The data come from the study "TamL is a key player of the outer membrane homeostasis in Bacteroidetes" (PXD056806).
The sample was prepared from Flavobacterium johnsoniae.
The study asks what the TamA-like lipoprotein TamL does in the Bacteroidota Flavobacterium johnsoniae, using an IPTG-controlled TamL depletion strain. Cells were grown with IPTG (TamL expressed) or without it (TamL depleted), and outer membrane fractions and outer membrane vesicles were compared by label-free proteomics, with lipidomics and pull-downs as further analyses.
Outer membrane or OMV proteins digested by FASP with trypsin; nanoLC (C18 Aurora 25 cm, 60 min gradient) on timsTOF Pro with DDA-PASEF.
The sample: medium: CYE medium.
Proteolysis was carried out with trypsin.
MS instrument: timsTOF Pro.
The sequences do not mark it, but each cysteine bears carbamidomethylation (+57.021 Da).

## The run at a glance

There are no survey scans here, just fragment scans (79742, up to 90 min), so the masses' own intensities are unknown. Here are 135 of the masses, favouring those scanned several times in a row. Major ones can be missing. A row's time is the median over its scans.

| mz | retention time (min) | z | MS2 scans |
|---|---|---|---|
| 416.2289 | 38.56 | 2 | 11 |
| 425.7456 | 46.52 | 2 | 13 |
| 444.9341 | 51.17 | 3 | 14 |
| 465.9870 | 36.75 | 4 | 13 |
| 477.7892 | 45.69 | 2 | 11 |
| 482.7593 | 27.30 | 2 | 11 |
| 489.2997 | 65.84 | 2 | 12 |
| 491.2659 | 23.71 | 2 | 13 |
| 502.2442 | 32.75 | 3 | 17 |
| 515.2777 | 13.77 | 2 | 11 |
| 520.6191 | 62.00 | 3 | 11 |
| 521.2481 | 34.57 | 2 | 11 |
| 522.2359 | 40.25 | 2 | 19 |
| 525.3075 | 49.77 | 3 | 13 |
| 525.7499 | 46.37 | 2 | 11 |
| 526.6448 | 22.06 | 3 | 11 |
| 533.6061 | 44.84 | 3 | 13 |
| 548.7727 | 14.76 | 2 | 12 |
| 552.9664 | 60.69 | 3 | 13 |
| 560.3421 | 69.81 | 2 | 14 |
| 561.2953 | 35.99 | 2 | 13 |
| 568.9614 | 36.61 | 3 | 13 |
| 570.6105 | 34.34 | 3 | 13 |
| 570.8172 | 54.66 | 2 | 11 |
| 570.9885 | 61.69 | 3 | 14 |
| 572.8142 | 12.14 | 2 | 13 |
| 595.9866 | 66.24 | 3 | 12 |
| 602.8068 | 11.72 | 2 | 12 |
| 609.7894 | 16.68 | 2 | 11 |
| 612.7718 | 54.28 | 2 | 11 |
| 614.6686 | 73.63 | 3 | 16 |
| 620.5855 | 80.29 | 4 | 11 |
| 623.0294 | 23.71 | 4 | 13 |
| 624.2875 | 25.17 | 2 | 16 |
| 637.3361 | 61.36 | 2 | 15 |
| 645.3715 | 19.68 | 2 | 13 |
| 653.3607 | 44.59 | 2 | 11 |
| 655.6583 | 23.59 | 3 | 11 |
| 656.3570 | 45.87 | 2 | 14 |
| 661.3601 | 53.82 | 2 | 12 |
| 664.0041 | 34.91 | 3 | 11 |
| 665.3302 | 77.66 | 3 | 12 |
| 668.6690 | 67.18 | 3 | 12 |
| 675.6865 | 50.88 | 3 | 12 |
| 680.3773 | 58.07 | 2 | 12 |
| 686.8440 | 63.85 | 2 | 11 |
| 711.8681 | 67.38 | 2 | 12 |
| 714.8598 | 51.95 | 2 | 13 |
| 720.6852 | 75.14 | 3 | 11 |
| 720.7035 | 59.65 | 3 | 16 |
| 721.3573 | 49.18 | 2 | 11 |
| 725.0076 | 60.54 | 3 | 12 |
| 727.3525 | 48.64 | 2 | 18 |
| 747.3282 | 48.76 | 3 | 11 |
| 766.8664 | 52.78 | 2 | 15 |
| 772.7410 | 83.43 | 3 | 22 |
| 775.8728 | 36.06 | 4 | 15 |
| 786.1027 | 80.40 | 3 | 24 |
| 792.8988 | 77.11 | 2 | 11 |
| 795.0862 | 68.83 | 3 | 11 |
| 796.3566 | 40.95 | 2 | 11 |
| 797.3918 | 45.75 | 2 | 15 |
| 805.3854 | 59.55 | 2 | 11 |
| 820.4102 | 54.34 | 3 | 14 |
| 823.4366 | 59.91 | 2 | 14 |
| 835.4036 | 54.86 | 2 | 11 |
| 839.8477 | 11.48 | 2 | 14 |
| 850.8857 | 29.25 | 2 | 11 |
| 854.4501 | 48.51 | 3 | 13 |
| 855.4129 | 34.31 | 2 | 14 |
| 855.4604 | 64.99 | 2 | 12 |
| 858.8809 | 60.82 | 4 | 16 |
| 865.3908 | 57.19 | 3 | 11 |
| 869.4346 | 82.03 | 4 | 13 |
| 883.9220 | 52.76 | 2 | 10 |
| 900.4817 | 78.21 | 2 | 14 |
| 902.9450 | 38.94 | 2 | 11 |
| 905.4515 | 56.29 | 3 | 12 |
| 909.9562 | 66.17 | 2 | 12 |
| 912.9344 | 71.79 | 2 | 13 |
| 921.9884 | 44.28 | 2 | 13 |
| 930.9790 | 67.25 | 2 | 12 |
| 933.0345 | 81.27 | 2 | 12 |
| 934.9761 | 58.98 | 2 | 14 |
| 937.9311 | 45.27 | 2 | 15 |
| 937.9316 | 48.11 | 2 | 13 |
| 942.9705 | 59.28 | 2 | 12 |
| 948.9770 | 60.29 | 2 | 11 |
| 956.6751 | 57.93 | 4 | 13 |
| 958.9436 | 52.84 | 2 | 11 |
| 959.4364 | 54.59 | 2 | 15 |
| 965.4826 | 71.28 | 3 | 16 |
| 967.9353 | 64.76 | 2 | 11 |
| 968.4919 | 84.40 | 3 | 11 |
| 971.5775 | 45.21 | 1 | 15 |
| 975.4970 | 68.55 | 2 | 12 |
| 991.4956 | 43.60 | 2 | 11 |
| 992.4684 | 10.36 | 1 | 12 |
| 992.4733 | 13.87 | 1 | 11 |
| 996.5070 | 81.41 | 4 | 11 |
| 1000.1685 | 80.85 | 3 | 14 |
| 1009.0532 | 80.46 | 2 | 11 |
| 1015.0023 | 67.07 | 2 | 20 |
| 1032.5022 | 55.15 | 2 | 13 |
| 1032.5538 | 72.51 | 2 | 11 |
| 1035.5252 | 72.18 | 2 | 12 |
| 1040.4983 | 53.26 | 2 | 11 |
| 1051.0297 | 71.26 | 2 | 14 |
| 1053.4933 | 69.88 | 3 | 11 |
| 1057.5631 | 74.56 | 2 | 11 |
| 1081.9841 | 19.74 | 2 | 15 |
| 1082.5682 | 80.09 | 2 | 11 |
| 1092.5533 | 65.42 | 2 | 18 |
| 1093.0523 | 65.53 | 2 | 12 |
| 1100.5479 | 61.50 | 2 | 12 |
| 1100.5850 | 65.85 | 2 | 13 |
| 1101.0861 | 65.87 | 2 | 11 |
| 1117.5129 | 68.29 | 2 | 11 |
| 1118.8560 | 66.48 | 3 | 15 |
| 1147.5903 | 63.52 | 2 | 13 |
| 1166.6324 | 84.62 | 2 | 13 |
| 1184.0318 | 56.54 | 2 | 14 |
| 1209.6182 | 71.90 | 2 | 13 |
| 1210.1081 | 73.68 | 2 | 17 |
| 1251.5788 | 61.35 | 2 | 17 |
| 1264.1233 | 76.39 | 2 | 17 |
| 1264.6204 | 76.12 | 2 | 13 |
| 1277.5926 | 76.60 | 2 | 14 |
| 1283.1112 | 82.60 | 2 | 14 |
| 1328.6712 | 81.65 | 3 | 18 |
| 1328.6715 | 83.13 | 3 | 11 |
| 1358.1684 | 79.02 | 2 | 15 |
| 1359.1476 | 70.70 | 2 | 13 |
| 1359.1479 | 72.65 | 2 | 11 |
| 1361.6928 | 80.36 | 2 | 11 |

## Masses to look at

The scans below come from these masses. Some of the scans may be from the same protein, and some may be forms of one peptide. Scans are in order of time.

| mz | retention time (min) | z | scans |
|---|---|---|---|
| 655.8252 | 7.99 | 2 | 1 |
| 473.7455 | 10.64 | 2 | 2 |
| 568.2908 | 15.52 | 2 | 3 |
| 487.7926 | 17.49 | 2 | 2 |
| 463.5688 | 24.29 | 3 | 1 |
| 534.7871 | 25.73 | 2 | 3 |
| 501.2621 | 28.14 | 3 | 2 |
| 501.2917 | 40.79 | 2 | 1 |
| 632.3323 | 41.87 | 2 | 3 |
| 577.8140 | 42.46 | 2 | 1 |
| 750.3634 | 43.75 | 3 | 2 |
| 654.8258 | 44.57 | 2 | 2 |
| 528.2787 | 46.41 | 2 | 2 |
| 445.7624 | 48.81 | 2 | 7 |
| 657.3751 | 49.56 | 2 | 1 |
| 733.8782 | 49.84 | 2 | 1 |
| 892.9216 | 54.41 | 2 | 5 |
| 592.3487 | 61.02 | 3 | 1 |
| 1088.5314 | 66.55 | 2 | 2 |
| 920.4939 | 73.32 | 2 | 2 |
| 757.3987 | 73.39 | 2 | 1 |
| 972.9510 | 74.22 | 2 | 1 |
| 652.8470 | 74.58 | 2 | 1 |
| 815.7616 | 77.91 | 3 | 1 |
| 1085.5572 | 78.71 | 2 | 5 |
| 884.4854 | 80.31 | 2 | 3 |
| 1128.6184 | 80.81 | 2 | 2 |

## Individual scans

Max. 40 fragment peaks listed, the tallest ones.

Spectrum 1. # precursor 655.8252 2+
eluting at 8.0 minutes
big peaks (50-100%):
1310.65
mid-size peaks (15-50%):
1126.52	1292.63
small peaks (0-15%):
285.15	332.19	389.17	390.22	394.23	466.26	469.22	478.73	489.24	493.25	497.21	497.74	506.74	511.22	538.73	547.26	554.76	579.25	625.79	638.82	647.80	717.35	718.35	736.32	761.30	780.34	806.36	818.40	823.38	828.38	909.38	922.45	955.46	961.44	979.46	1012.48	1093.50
Call: AINGHTDNVGNAK (confident, 99%)
Source protein: OmpA/MotB domain protein (Fjoh_2321, A5FHI0)
Ions assigned: 332.19 is y3; 469.22 is y9-18^2; 493.25 is b5; 497.74 is y10-18^2; 506.74 is y10^2; 538.73 is b11-17^2; 547.26 is b11^2; 554.76 is y11-18^2; 717.35 is y7; 818.40 is y8; 823.38 is b8; 922.45 is b9; 955.46 is y9; 961.44 is b10-18; 979.46 is b10; 1012.48 is y10; 1093.50 is b11; 1126.52 is y11; 1310.65 is precursor

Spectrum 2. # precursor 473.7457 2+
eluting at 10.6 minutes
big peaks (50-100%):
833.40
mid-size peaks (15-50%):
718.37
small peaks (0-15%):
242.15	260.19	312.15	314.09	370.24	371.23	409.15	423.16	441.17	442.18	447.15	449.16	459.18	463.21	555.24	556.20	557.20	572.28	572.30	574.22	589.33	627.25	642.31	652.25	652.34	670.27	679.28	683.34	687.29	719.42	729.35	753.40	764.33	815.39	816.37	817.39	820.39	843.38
Call: IDENSQIK (confident, 99%)
Source protein: TonB-dependent receptor (Fjoh_3901, A5FD15)
Ions assigned: 242.15 is QI internal; 260.19 is y2; 370.24 is y3-18; 371.23 is y3-17; 459.18 is ENSQ internal; 572.30 is y5-17; 589.33 is y5; 687.29 is b6; 718.37 is y6; 815.39 is y7-18; 816.37 is y7-17; 833.40 is y7

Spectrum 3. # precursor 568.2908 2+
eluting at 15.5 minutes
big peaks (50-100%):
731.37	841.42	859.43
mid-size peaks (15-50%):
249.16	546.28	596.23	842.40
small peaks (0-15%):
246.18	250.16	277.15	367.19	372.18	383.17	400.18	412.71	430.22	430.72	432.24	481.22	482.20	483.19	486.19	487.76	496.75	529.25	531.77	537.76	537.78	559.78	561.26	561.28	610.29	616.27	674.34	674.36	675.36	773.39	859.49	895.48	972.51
Call: YLQGGANADVK (confident, 99%)
Source protein: OmpA/MotB domain protein (Fjoh_2321, A5FHI0)
Ions assigned: 246.18 is y2; 249.16 is a2; 277.15 is b2; 400.18 is NADV internal; 430.22 is y9^2; 430.72 is y9^2 13C; 432.24 is y4; 546.28 is y5; 559.78 is precursor-17^2; 674.34 is y7; 731.37 is y8; 841.42 is y9-18; 842.40 is y9-17; 859.43 is y9; 972.51 is y10

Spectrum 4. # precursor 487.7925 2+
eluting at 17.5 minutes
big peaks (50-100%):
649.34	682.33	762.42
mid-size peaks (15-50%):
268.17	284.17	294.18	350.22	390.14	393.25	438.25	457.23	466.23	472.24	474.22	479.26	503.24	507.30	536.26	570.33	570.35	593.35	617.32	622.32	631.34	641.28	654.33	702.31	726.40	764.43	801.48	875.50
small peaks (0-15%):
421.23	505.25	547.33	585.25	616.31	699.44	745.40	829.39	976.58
Call: VLILDHHK (confident, 99%)
Source protein: Translocation and assembly module TamB C-terminal domain-containing protein (Fjoh_4592, A5FB26)
Ions assigned: 284.17 is y2; 421.23 is y3; 438.25 is y7^2; 479.26 is ILDH internal; 536.26 is y4; 631.34 is y5-18; 649.34 is y5; 745.40 is y6-17; 762.42 is y6; 875.50 is y7

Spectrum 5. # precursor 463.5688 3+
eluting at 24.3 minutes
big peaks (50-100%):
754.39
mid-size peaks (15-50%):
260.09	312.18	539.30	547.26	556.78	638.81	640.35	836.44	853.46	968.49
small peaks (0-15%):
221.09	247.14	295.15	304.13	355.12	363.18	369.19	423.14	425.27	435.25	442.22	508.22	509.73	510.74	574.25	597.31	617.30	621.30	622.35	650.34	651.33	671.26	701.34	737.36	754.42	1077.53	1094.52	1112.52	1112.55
Call: LYGSDVNTNIHR (confident, 99%)
Source protein: Translocation and assembly module TamB C-terminal domain-containing protein (Fjoh_4592, A5FB26)
Ions assigned: 221.09 is YG internal; 260.09 is GSD internal; 295.15 is y2-17; 312.18 is y2; 369.19 is y6-17^2; 425.27 is y3; 539.30 is y4; 556.78 is y10^2; 617.30 is b6-18; 622.35 is y5-18; 640.35 is y5; 737.36 is y6-17; 754.39 is y6; 836.44 is y7-17; 853.46 is y7; 968.49 is y8; 1077.53 is b10; 1094.52 is y10-18; 1112.55 is y10

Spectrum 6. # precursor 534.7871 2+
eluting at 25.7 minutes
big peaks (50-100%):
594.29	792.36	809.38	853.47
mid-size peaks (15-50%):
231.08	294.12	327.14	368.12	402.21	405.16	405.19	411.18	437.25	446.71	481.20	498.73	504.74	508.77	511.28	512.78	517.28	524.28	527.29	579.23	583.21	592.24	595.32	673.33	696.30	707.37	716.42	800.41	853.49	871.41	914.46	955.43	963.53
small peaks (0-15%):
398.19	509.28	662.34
Call: SQHDDLLIK (confident, 99%)
Source protein: LETM1-like protein (SAMN05444388_102318, A0A1M6XAK3)
Ions assigned: 405.19 is b7^2; 481.20 is HDDL internal; 583.21 is b5; 696.30 is b6; 716.42 is y6; 809.38 is b7; 853.47 is y7; 963.53 is y8-18

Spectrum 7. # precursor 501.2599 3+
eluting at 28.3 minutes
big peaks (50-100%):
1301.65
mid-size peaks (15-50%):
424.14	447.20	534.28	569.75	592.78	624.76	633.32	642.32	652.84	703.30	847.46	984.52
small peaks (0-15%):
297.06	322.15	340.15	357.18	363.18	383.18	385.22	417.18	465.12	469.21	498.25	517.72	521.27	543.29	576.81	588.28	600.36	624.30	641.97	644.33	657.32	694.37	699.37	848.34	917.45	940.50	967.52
Call: SIDTTHTFITTHK (fairly confident, 90%)
Source protein: LETM1-like protein (SAMN05444388_102318, A0A1M6XAK3)
Ions assigned: 385.22 is y3; 534.28 is y9-18^2; 543.29 is y9^2; 642.32 is y11-18^2; 699.37 is y12-17^2; 847.46 is y7; 984.52 is y8; 1301.65 is y11

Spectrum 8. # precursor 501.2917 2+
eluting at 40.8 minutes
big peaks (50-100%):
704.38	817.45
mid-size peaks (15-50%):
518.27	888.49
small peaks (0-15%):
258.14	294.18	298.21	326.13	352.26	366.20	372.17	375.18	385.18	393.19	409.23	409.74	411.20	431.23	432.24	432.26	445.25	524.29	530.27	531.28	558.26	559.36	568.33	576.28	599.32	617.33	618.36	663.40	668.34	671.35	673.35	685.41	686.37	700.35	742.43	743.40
Call: LALSVSHFK (tentative, 50%); else LAISVSHFK (tentative, 50%)
These differ only by I and L, which have the same mass.
Source protein: TonB-dependent receptor (Fjoh_3901, A5FD15)
Ions assigned for the leading candidate: 294.18 is y2; 298.21 is b3; 372.17 is SHF internal; 409.23 is y7^2; 518.27 is y4; 599.32 is y5-18; 617.33 is y5; 686.37 is y6-18; 704.38 is y6; 817.45 is y7; 888.49 is y8

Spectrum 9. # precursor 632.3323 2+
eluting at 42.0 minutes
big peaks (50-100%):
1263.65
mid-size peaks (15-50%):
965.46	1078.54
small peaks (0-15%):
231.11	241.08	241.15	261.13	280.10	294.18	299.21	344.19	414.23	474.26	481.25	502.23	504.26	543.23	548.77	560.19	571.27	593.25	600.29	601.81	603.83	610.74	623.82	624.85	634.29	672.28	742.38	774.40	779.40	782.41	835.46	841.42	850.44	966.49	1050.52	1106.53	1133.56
Call: GKIDADLQEFK (confident, 99%)
Source protein: Translocation and assembly module TamB C-terminal domain-containing protein (Fjoh_4592, A5FB26)
Ions assigned: 294.18 is y2; 299.21 is b3; 414.23 is b4; 600.29 is b6; 603.83 is y10^2; 623.82 is precursor-17^2; 779.40 is y6; 850.44 is y7; 965.46 is y8; 1078.54 is y9; 1263.65 is precursor

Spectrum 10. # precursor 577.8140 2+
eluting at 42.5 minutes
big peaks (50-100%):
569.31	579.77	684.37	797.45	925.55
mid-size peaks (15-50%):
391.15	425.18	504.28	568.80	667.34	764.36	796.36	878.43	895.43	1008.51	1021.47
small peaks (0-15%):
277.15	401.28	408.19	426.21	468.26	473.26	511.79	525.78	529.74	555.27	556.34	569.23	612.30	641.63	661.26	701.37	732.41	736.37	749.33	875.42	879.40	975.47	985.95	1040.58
Call: NDKINYFLK (confident, 99%)
Source protein: TonB-dependent receptor (Fjoh_3901, A5FD15)
Ions assigned: 425.18 is NYF internal; 511.79 is y8-18^2; 667.34 is y5-17; 684.37 is y5; 797.45 is y6; 895.43 is b7; 925.55 is y7; 1008.51 is b8; 1040.58 is y8

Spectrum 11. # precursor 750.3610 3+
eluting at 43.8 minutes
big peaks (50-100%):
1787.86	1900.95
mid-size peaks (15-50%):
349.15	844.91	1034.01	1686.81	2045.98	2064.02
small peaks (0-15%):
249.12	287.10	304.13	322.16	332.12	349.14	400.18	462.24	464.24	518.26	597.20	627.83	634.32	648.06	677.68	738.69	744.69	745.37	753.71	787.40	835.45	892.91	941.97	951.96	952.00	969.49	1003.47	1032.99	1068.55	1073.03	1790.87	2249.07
Call: NAYITN(+0.98)GNFSVVDENKHTPK (doubtful, 30%); else NAYITNGNFSVVDEN(+0.98)KHTPK (doubtful, 25%); else NAYITNGN(+0.98)FSVVDENKHTPK (doubtful, 5%)
These differ only in where the modification sits.
Source protein: Translocation and assembly module TamB C-terminal domain-containing protein (Fjoh_4592, A5FB26), if the peptide is right
Ions assigned for the leading candidate: 332.12 is b3-17; 349.15 is b3; 462.24 is b4; 634.32 is y17^3; 744.69 is precursor-17^3; 835.45 is y7-18; 941.97 is y17-18^2; 1003.47 is b18^2; 1686.81 is y15; 1787.86 is y16; 1900.95 is y17; 2045.98 is y18-18; 2064.02 is y18; 2249.07 is precursor

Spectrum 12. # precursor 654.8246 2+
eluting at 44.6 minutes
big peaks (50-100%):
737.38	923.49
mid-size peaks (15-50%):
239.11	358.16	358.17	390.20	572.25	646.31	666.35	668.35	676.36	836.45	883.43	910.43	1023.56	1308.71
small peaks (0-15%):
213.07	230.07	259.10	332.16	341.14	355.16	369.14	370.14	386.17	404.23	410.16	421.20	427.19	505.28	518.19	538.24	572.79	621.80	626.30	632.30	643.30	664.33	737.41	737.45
Call: GN(+0.98)NVSVAYLENK (leaning, 75%); else GNN(+0.98)VSVAYLENK (doubtful, 10%)
These differ only in where the modification sits.
Source protein: OmpA/MotB domain protein (Fjoh_2321, A5FHI0)
Ions assigned for the leading candidate: 259.10 is a3; 358.17 is a4; 369.14 is b4-17; 386.17 is b4; 390.20 is y3; 643.30 is b7; 646.31 is precursor-17^2; 666.35 is y5; 737.38 is y6; 836.45 is y7; 923.49 is y8

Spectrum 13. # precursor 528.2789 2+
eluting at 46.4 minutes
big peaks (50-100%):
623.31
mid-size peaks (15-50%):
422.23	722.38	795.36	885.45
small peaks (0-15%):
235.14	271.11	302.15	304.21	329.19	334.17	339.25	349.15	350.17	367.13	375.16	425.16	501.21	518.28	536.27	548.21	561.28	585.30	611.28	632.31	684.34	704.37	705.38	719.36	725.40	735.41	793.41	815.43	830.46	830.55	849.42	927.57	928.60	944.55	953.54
Call: GLYVSNFAGK (confident, 99%)
Source protein: Translocation and assembly module TamB C-terminal domain-containing protein (Fjoh_4592, A5FB26)
Ions assigned: 349.15 is SNF internal; 350.17 is YVS internal; 422.23 is y4; 536.27 is y5; 623.31 is y6; 704.37 is y7-18; 722.38 is y7; 885.45 is y8

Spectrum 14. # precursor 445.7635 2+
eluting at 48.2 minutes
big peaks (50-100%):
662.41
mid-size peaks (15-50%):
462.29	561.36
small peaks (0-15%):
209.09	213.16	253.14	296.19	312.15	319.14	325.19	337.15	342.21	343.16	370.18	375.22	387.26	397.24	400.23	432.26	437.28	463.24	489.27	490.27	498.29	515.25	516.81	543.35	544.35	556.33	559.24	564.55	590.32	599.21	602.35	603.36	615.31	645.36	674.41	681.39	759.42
Call: unknown

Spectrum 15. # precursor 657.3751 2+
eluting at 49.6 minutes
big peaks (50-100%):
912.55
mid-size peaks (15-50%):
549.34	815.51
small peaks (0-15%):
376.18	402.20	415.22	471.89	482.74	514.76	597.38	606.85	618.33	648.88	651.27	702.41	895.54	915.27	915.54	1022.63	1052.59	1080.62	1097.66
Call: TDGKPLSDVLIR (fairly confident, 90%)
Source protein: TonB-dependent receptor (Fjoh_3901, A5FD15)
Ions assigned: 402.20 is b4; 415.22 is LSDV internal; 549.34 is y10^2; 597.38 is y5-18; 606.85 is y11^2; 702.41 is y6; 815.51 is y7; 895.54 is y8-17; 912.55 is y8; 1022.63 is y9-18; 1080.62 is y10-17; 1097.66 is y10

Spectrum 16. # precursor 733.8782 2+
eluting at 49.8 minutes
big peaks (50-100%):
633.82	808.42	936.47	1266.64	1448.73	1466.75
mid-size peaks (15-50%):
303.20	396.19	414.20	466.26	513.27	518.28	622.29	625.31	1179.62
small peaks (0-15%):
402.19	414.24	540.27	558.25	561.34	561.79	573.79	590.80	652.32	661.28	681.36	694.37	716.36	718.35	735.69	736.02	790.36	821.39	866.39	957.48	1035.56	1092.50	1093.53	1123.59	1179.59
Call: SISGSVQNDLYGVK (confident, 99%)
Source protein: OmpA/MotB domain protein (Fjoh_2321, A5FHI0)
Ions assigned: 303.20 is y3; 414.20 is b5-18; 466.26 is y4; 513.27 is b6-18; 518.28 is y9^2; 561.79 is y10^2; 625.31 is y12-17^2; 633.82 is y12^2; 681.36 is y13-18^2; 694.37 is y6; 808.42 is y7; 936.47 is y8; 1035.56 is y9; 1179.59 is y11; 1266.64 is y12; 1466.75 is precursor

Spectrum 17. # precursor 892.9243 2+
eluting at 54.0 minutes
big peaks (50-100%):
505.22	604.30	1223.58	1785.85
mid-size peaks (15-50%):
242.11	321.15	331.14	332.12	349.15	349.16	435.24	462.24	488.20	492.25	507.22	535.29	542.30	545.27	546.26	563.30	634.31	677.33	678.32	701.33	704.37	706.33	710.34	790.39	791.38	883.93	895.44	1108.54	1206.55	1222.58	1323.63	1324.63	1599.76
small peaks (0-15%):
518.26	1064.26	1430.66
Call: NAYITNGNFSVVDENK (confident, 99%)
Source protein: Translocation and assembly module TamB C-terminal domain-containing protein (Fjoh_4592, A5FB26)
Ions assigned: 321.15 is a3; 331.14 is b3-18; 332.12 is b3-17; 349.15 is b3; 349.16 is NFS internal; 462.24 is b4; 488.20 is y4-17; 492.25 is YITN internal; 505.22 is y4; 545.27 is b5-18; 546.26 is b5-17; 563.30 is b5; 604.30 is y5; 677.33 is b6; 710.34 is y13-17^2; 790.39 is y7; 791.38 is y14-18^2; 883.93 is precursor-18^2; 1108.54 is y10; 1222.58 is y11; 1323.63 is y12; 1324.63 is y12 13C; 1599.76 is y14

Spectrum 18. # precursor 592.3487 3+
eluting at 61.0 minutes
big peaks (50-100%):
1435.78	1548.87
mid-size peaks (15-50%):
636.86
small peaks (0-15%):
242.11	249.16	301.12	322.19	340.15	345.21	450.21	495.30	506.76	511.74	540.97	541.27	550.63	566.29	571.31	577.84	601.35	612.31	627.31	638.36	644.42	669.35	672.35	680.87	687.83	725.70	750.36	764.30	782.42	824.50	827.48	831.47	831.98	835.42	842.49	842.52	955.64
Call: ILIYTESLQIQKPTK (fairly confident, 90%)
Source protein: B12 binding domain-containing protein (SAMN05444388_10338, A0A1M7E117)
Ions assigned: 345.21 is y3; 636.86 is y11^2; 824.50 is y7-18; 831.47 is y14^2; 831.98 is y14^2 13C; 842.52 is y7; 1435.78 is y12; 1548.87 is y13

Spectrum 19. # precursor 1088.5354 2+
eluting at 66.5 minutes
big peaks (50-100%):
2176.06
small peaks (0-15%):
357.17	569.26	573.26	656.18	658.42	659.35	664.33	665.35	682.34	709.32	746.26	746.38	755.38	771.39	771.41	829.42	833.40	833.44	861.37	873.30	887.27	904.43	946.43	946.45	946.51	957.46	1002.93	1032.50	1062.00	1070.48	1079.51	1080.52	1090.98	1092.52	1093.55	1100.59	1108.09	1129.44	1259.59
Call: LGQEADGQFVANISSQINER (tentative, 45%); else IGQEADGQFVANISSQINER (tentative, 45%)
These differ only by I and L, which have the same mass.
Source protein: Translocation and assembly module TamB C-terminal domain-containing protein (Fjoh_4592, A5FB26)
Ions assigned for the leading candidate: 659.35 is y5; 746.38 is y6; 946.43 is b9; 946.51 is y8; 2176.06 is precursor

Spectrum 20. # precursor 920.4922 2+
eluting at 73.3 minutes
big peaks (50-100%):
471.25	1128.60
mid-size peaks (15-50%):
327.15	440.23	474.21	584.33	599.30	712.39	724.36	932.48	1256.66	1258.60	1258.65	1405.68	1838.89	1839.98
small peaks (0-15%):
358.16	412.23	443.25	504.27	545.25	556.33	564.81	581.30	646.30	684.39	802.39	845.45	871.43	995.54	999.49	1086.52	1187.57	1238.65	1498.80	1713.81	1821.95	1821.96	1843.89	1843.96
Call: IDLEIQPVSNSQDLLR (fairly confident, 90%)
Source protein: TonB-dependent receptor (Fjoh_3901, A5FD15)
Ions assigned: 358.16 is DLE internal; 471.25 is b4; 564.81 is y10^2; 584.33 is b5; 684.39 is a6; 712.39 is b6; 845.45 is y7; 932.48 is y8; 995.54 is b9; 1128.60 is y10; 1238.65 is y11-18; 1256.66 is y11; 1498.80 is y13; 1839.98 is precursor

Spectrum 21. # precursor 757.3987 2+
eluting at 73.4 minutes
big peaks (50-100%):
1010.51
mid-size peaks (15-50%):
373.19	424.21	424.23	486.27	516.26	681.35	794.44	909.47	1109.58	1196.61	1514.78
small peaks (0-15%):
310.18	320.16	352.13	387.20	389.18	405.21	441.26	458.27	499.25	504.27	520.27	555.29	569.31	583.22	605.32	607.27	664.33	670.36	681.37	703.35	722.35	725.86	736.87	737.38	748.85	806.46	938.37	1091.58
Call: FGLSVTDIGSINYK (confident, 99%)
Source protein: OmpA/MotB domain protein (Fjoh_2321, A5FHI0)
Ions assigned: 310.18 is y2; 387.20 is b4-18; 405.21 is b4; 424.21 is y3; 486.27 is b5-18; 504.27 is b5; 520.27 is y4-17; 555.29 is y10^2; 605.32 is b6; 664.33 is y6-17; 681.35 is y6; 794.44 is y7; 909.47 is y8; 1010.51 is y9; 1091.58 is y10-18; 1109.58 is y10; 1196.61 is y11

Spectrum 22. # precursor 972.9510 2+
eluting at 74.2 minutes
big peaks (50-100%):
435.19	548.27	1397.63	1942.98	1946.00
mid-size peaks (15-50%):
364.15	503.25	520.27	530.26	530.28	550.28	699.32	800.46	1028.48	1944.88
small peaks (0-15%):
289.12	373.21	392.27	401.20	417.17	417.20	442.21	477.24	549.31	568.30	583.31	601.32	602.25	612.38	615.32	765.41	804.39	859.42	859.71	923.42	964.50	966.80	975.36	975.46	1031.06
Call: FSEAIPFETTDSFYYK (fairly confident, 90%)
Source protein: LETM1-like protein (SAMN05444388_102318, A0A1M6XAK3)
Ions assigned: 364.15 is b3; 401.20 is SEAI internal; 417.17 is b4-18; 435.19 is b4; 520.27 is a5; 530.26 is b5-18; 548.27 is b5; 699.32 is y11^2; 923.42 is y7; 1397.63 is y11; 1944.88 is precursor

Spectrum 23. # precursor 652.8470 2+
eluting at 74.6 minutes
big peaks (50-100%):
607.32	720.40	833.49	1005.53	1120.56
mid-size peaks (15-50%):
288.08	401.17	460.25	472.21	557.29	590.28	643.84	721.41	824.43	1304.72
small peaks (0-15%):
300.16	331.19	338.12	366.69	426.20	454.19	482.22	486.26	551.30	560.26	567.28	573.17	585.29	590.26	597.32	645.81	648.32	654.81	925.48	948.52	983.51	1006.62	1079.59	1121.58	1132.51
Call: AIDGDLIFGDIR (confident, 99%)
Source protein: Translocation and assembly module TamB C-terminal domain-containing protein (Fjoh_4592, A5FB26)
Ions assigned: 300.16 is b3; 401.17 is IDGD internal; 454.19 is b5-18; 460.25 is y4; 472.21 is b5; 567.28 is b6-18; 585.29 is b6; 607.32 is y5; 643.84 is precursor-18^2; 720.40 is y6; 833.49 is y7; 948.52 is y8; 1005.53 is y9; 1120.56 is y10

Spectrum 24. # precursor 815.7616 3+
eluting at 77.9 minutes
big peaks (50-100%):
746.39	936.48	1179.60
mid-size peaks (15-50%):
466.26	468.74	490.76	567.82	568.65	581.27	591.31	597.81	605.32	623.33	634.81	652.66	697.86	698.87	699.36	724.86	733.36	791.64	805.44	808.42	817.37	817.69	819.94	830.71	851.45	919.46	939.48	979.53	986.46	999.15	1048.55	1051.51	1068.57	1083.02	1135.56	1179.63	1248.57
Against scan 16, this peptide measures about 978.52 Da heavier. Shared peaks include scan 16's y4, y7, y8 and y11.
Call: FKTDINLFSISGSVQNDLYGVK (fairly confident, 90%)
Source protein: OmpA/MotB domain protein (Fjoh_2321, A5FHI0)
Ions assigned: 466.26 is y4; 468.74 is y8^2; 605.32 is b5; 746.39 is b14-18^2; 808.42 is y7; 919.46 is y8-17; 936.48 is y8; 979.53 is b8; 1048.55 is b9-18; 1179.60 is y11; 1179.63 is b10

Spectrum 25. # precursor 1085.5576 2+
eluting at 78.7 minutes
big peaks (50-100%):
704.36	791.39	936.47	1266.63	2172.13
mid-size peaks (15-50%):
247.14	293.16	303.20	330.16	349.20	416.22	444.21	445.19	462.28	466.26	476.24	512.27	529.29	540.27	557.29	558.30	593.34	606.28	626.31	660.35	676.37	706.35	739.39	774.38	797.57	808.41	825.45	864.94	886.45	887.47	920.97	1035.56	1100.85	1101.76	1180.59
Compared with scan 24, the neutral mass is about 275.16 Da lighter. Shared peaks include that scan's y4, y7 and y8. Moved by the same mass: that scan's b5 to 330.16 (b3 here), b8 to 704.36 (b6 here).
Call: TDINLFSISGSVQNDLYGVK (fairly confident, 90%)
Source protein: OmpA/MotB domain protein (Fjoh_2321, A5FHI0)
Ions assigned: 303.20 is y3; 330.16 is b3; 444.21 is b4; 466.26 is y4; 540.27 is b5-17; 557.29 is b5; 676.37 is y6-18; 704.36 is b6; 774.38 is b7-17; 791.39 is b7; 808.41 is y7; 886.45 is b8-18; 887.47 is b8-17; 920.97 is y17^2; 936.47 is y8; 1035.56 is y9; 1266.63 is y12

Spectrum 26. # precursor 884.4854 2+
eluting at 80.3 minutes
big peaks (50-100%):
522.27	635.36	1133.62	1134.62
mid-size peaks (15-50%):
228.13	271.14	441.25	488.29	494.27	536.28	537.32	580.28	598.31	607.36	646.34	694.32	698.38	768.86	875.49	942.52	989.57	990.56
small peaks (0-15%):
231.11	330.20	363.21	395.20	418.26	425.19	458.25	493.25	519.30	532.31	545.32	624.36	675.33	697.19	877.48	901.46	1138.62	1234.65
Call: AGVFFIGSGSILSNLASK (fairly confident, 90%)
Source protein: OmpA/MotB domain protein (Fjoh_2321, A5FHI0)
Ions assigned: 228.13 is b3; 418.26 is y4; 458.25 is y9-17^2; 494.27 is a5; 522.27 is b5; 532.31 is y5; 607.36 is a6; 635.36 is b6; 875.49 is precursor-18^2; 989.57 is y10; 1133.62 is y12; 1134.62 is y12 13C

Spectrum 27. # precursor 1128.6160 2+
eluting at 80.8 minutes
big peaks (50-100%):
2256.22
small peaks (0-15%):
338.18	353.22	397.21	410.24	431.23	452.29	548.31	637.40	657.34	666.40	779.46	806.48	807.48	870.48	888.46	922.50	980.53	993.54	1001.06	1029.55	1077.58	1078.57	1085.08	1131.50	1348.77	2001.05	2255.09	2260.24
Call: VGVPVGGVNESAIVGDIEILYR (fairly confident, 90%)
Source protein: Translocation and assembly module TamB C-terminal domain-containing protein (Fjoh_4592, A5FB26)
Ions assigned: 338.18 is y2; 353.22 is b4; 452.29 is b5; 548.31 is b7-18; 779.46 is b9; 806.48 is y6; 1077.58 is y9; 1348.77 is y12; 2001.05 is y19; 2256.22 is precursor

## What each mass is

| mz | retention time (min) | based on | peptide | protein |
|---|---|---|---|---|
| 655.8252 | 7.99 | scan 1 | AINGHTDNVGNAK | OmpA/MotB domain protein (A5FHI0) |
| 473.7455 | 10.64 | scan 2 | IDENSQIK | TonB-dependent receptor (A5FD15) |
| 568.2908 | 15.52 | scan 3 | YLQGGANADVK | OmpA/MotB domain protein (A5FHI0) |
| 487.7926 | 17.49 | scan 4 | VLILDHHK | Translocation and assembly module TamB C-terminal domain-containing protein (A5FB26) |
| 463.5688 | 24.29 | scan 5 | LYGSDVNTNIHR | Translocation and assembly module TamB C-terminal domain-containing protein (A5FB26) |
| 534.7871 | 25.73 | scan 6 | SQHDDLLIK | LETM1-like protein (A0A1M6XAK3) |
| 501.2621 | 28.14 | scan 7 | SIDTTHTFITTHK | LETM1-like protein (A0A1M6XAK3) |
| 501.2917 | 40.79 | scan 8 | LALSVSHFK (I or L uncertain) | TonB-dependent receptor (A5FD15) |
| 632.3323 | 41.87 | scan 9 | GKIDADLQEFK | Translocation and assembly module TamB C-terminal domain-containing protein (A5FB26) |
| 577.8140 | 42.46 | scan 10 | NDKINYFLK | TonB-dependent receptor (A5FD15) |
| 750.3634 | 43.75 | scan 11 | NAYITN(+0.98)GNFSVVDENKHTPK (only a guess) | Translocation and assembly module TamB C-terminal domain-containing protein (A5FB26), if the peptide is right |
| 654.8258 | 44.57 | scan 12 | GN(+0.98)NVSVAYLENK (site uncertain) | OmpA/MotB domain protein (A5FHI0) |
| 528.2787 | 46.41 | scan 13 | GLYVSNFAGK | Translocation and assembly module TamB C-terminal domain-containing protein (A5FB26) |
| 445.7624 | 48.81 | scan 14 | no label | - |
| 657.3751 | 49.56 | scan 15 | TDGKPLSDVLIR | TonB-dependent receptor (A5FD15) |
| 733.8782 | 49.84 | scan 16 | SISGSVQNDLYGVK | OmpA/MotB domain protein (A5FHI0) |
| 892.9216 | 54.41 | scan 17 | NAYITNGNFSVVDENK | Translocation and assembly module TamB C-terminal domain-containing protein (A5FB26) |
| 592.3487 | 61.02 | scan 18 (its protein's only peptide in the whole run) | ILIYTESLQIQKPTK | B12 binding domain-containing protein (A0A1M7E117) (rests on one peptide) |
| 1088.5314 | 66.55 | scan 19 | LGQEADGQFVANISSQINER (I or L uncertain) | Translocation and assembly module TamB C-terminal domain-containing protein (A5FB26) |
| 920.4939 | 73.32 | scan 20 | IDLEIQPVSNSQDLLR | TonB-dependent receptor (A5FD15) |
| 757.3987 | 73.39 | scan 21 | FGLSVTDIGSINYK | OmpA/MotB domain protein (A5FHI0) |
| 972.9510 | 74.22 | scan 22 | FSEAIPFETTDSFYYK | LETM1-like protein (A0A1M6XAK3) |
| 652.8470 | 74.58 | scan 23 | AIDGDLIFGDIR | Translocation and assembly module TamB C-terminal domain-containing protein (A5FB26) |
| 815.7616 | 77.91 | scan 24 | FKTDINLFSISGSVQNDLYGVK | OmpA/MotB domain protein (A5FHI0) |
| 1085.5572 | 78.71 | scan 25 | TDINLFSISGSVQNDLYGVK | OmpA/MotB domain protein (A5FHI0) |
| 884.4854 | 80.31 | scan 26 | AGVFFIGSGSILSNLASK | OmpA/MotB domain protein (A5FHI0) |
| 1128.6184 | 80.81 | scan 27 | VGVPVGGVNESAIVGDIEILYR | Translocation and assembly module TamB C-terminal domain-containing protein (A5FB26) |

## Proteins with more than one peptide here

- Scans 1, 3, 12, 16, 21, 24, 25 and 26: 8 peptides of OmpA/MotB domain protein (Fjoh_2321, A5FHI0). These scans cover residues 48-69, 189-211, 287-300, 419-436 and 654-666 of its 727 residues.
- Scans 2, 8, 10, 15 and 20: 5 peptides of TonB-dependent receptor (Fjoh_3901, A5FD15). These scans cover residues 28-39, 115-130, 293-301, 347-354 and 504-512 of its 734 residues.
- Scans 4, 5, 9, 13, 17, 19, 23 and 27: 8 peptides of Translocation and assembly module TamB C-terminal domain-containing protein (Fjoh_4592, A5FB26). These scans cover residues 51-58, 77-88, 134-149, 169-180, 188-197, 645-655, 1334-1353 and 1360-1381 of its 1494 residues. Scan 11 may belong here too.
- Scans 6, 7 and 22: 3 peptides of LETM1-like protein (SAMN05444388_102318, A0A1M6XAK3). These scans cover residues 19-34, 192-200 and 275-287 of its 400 residues.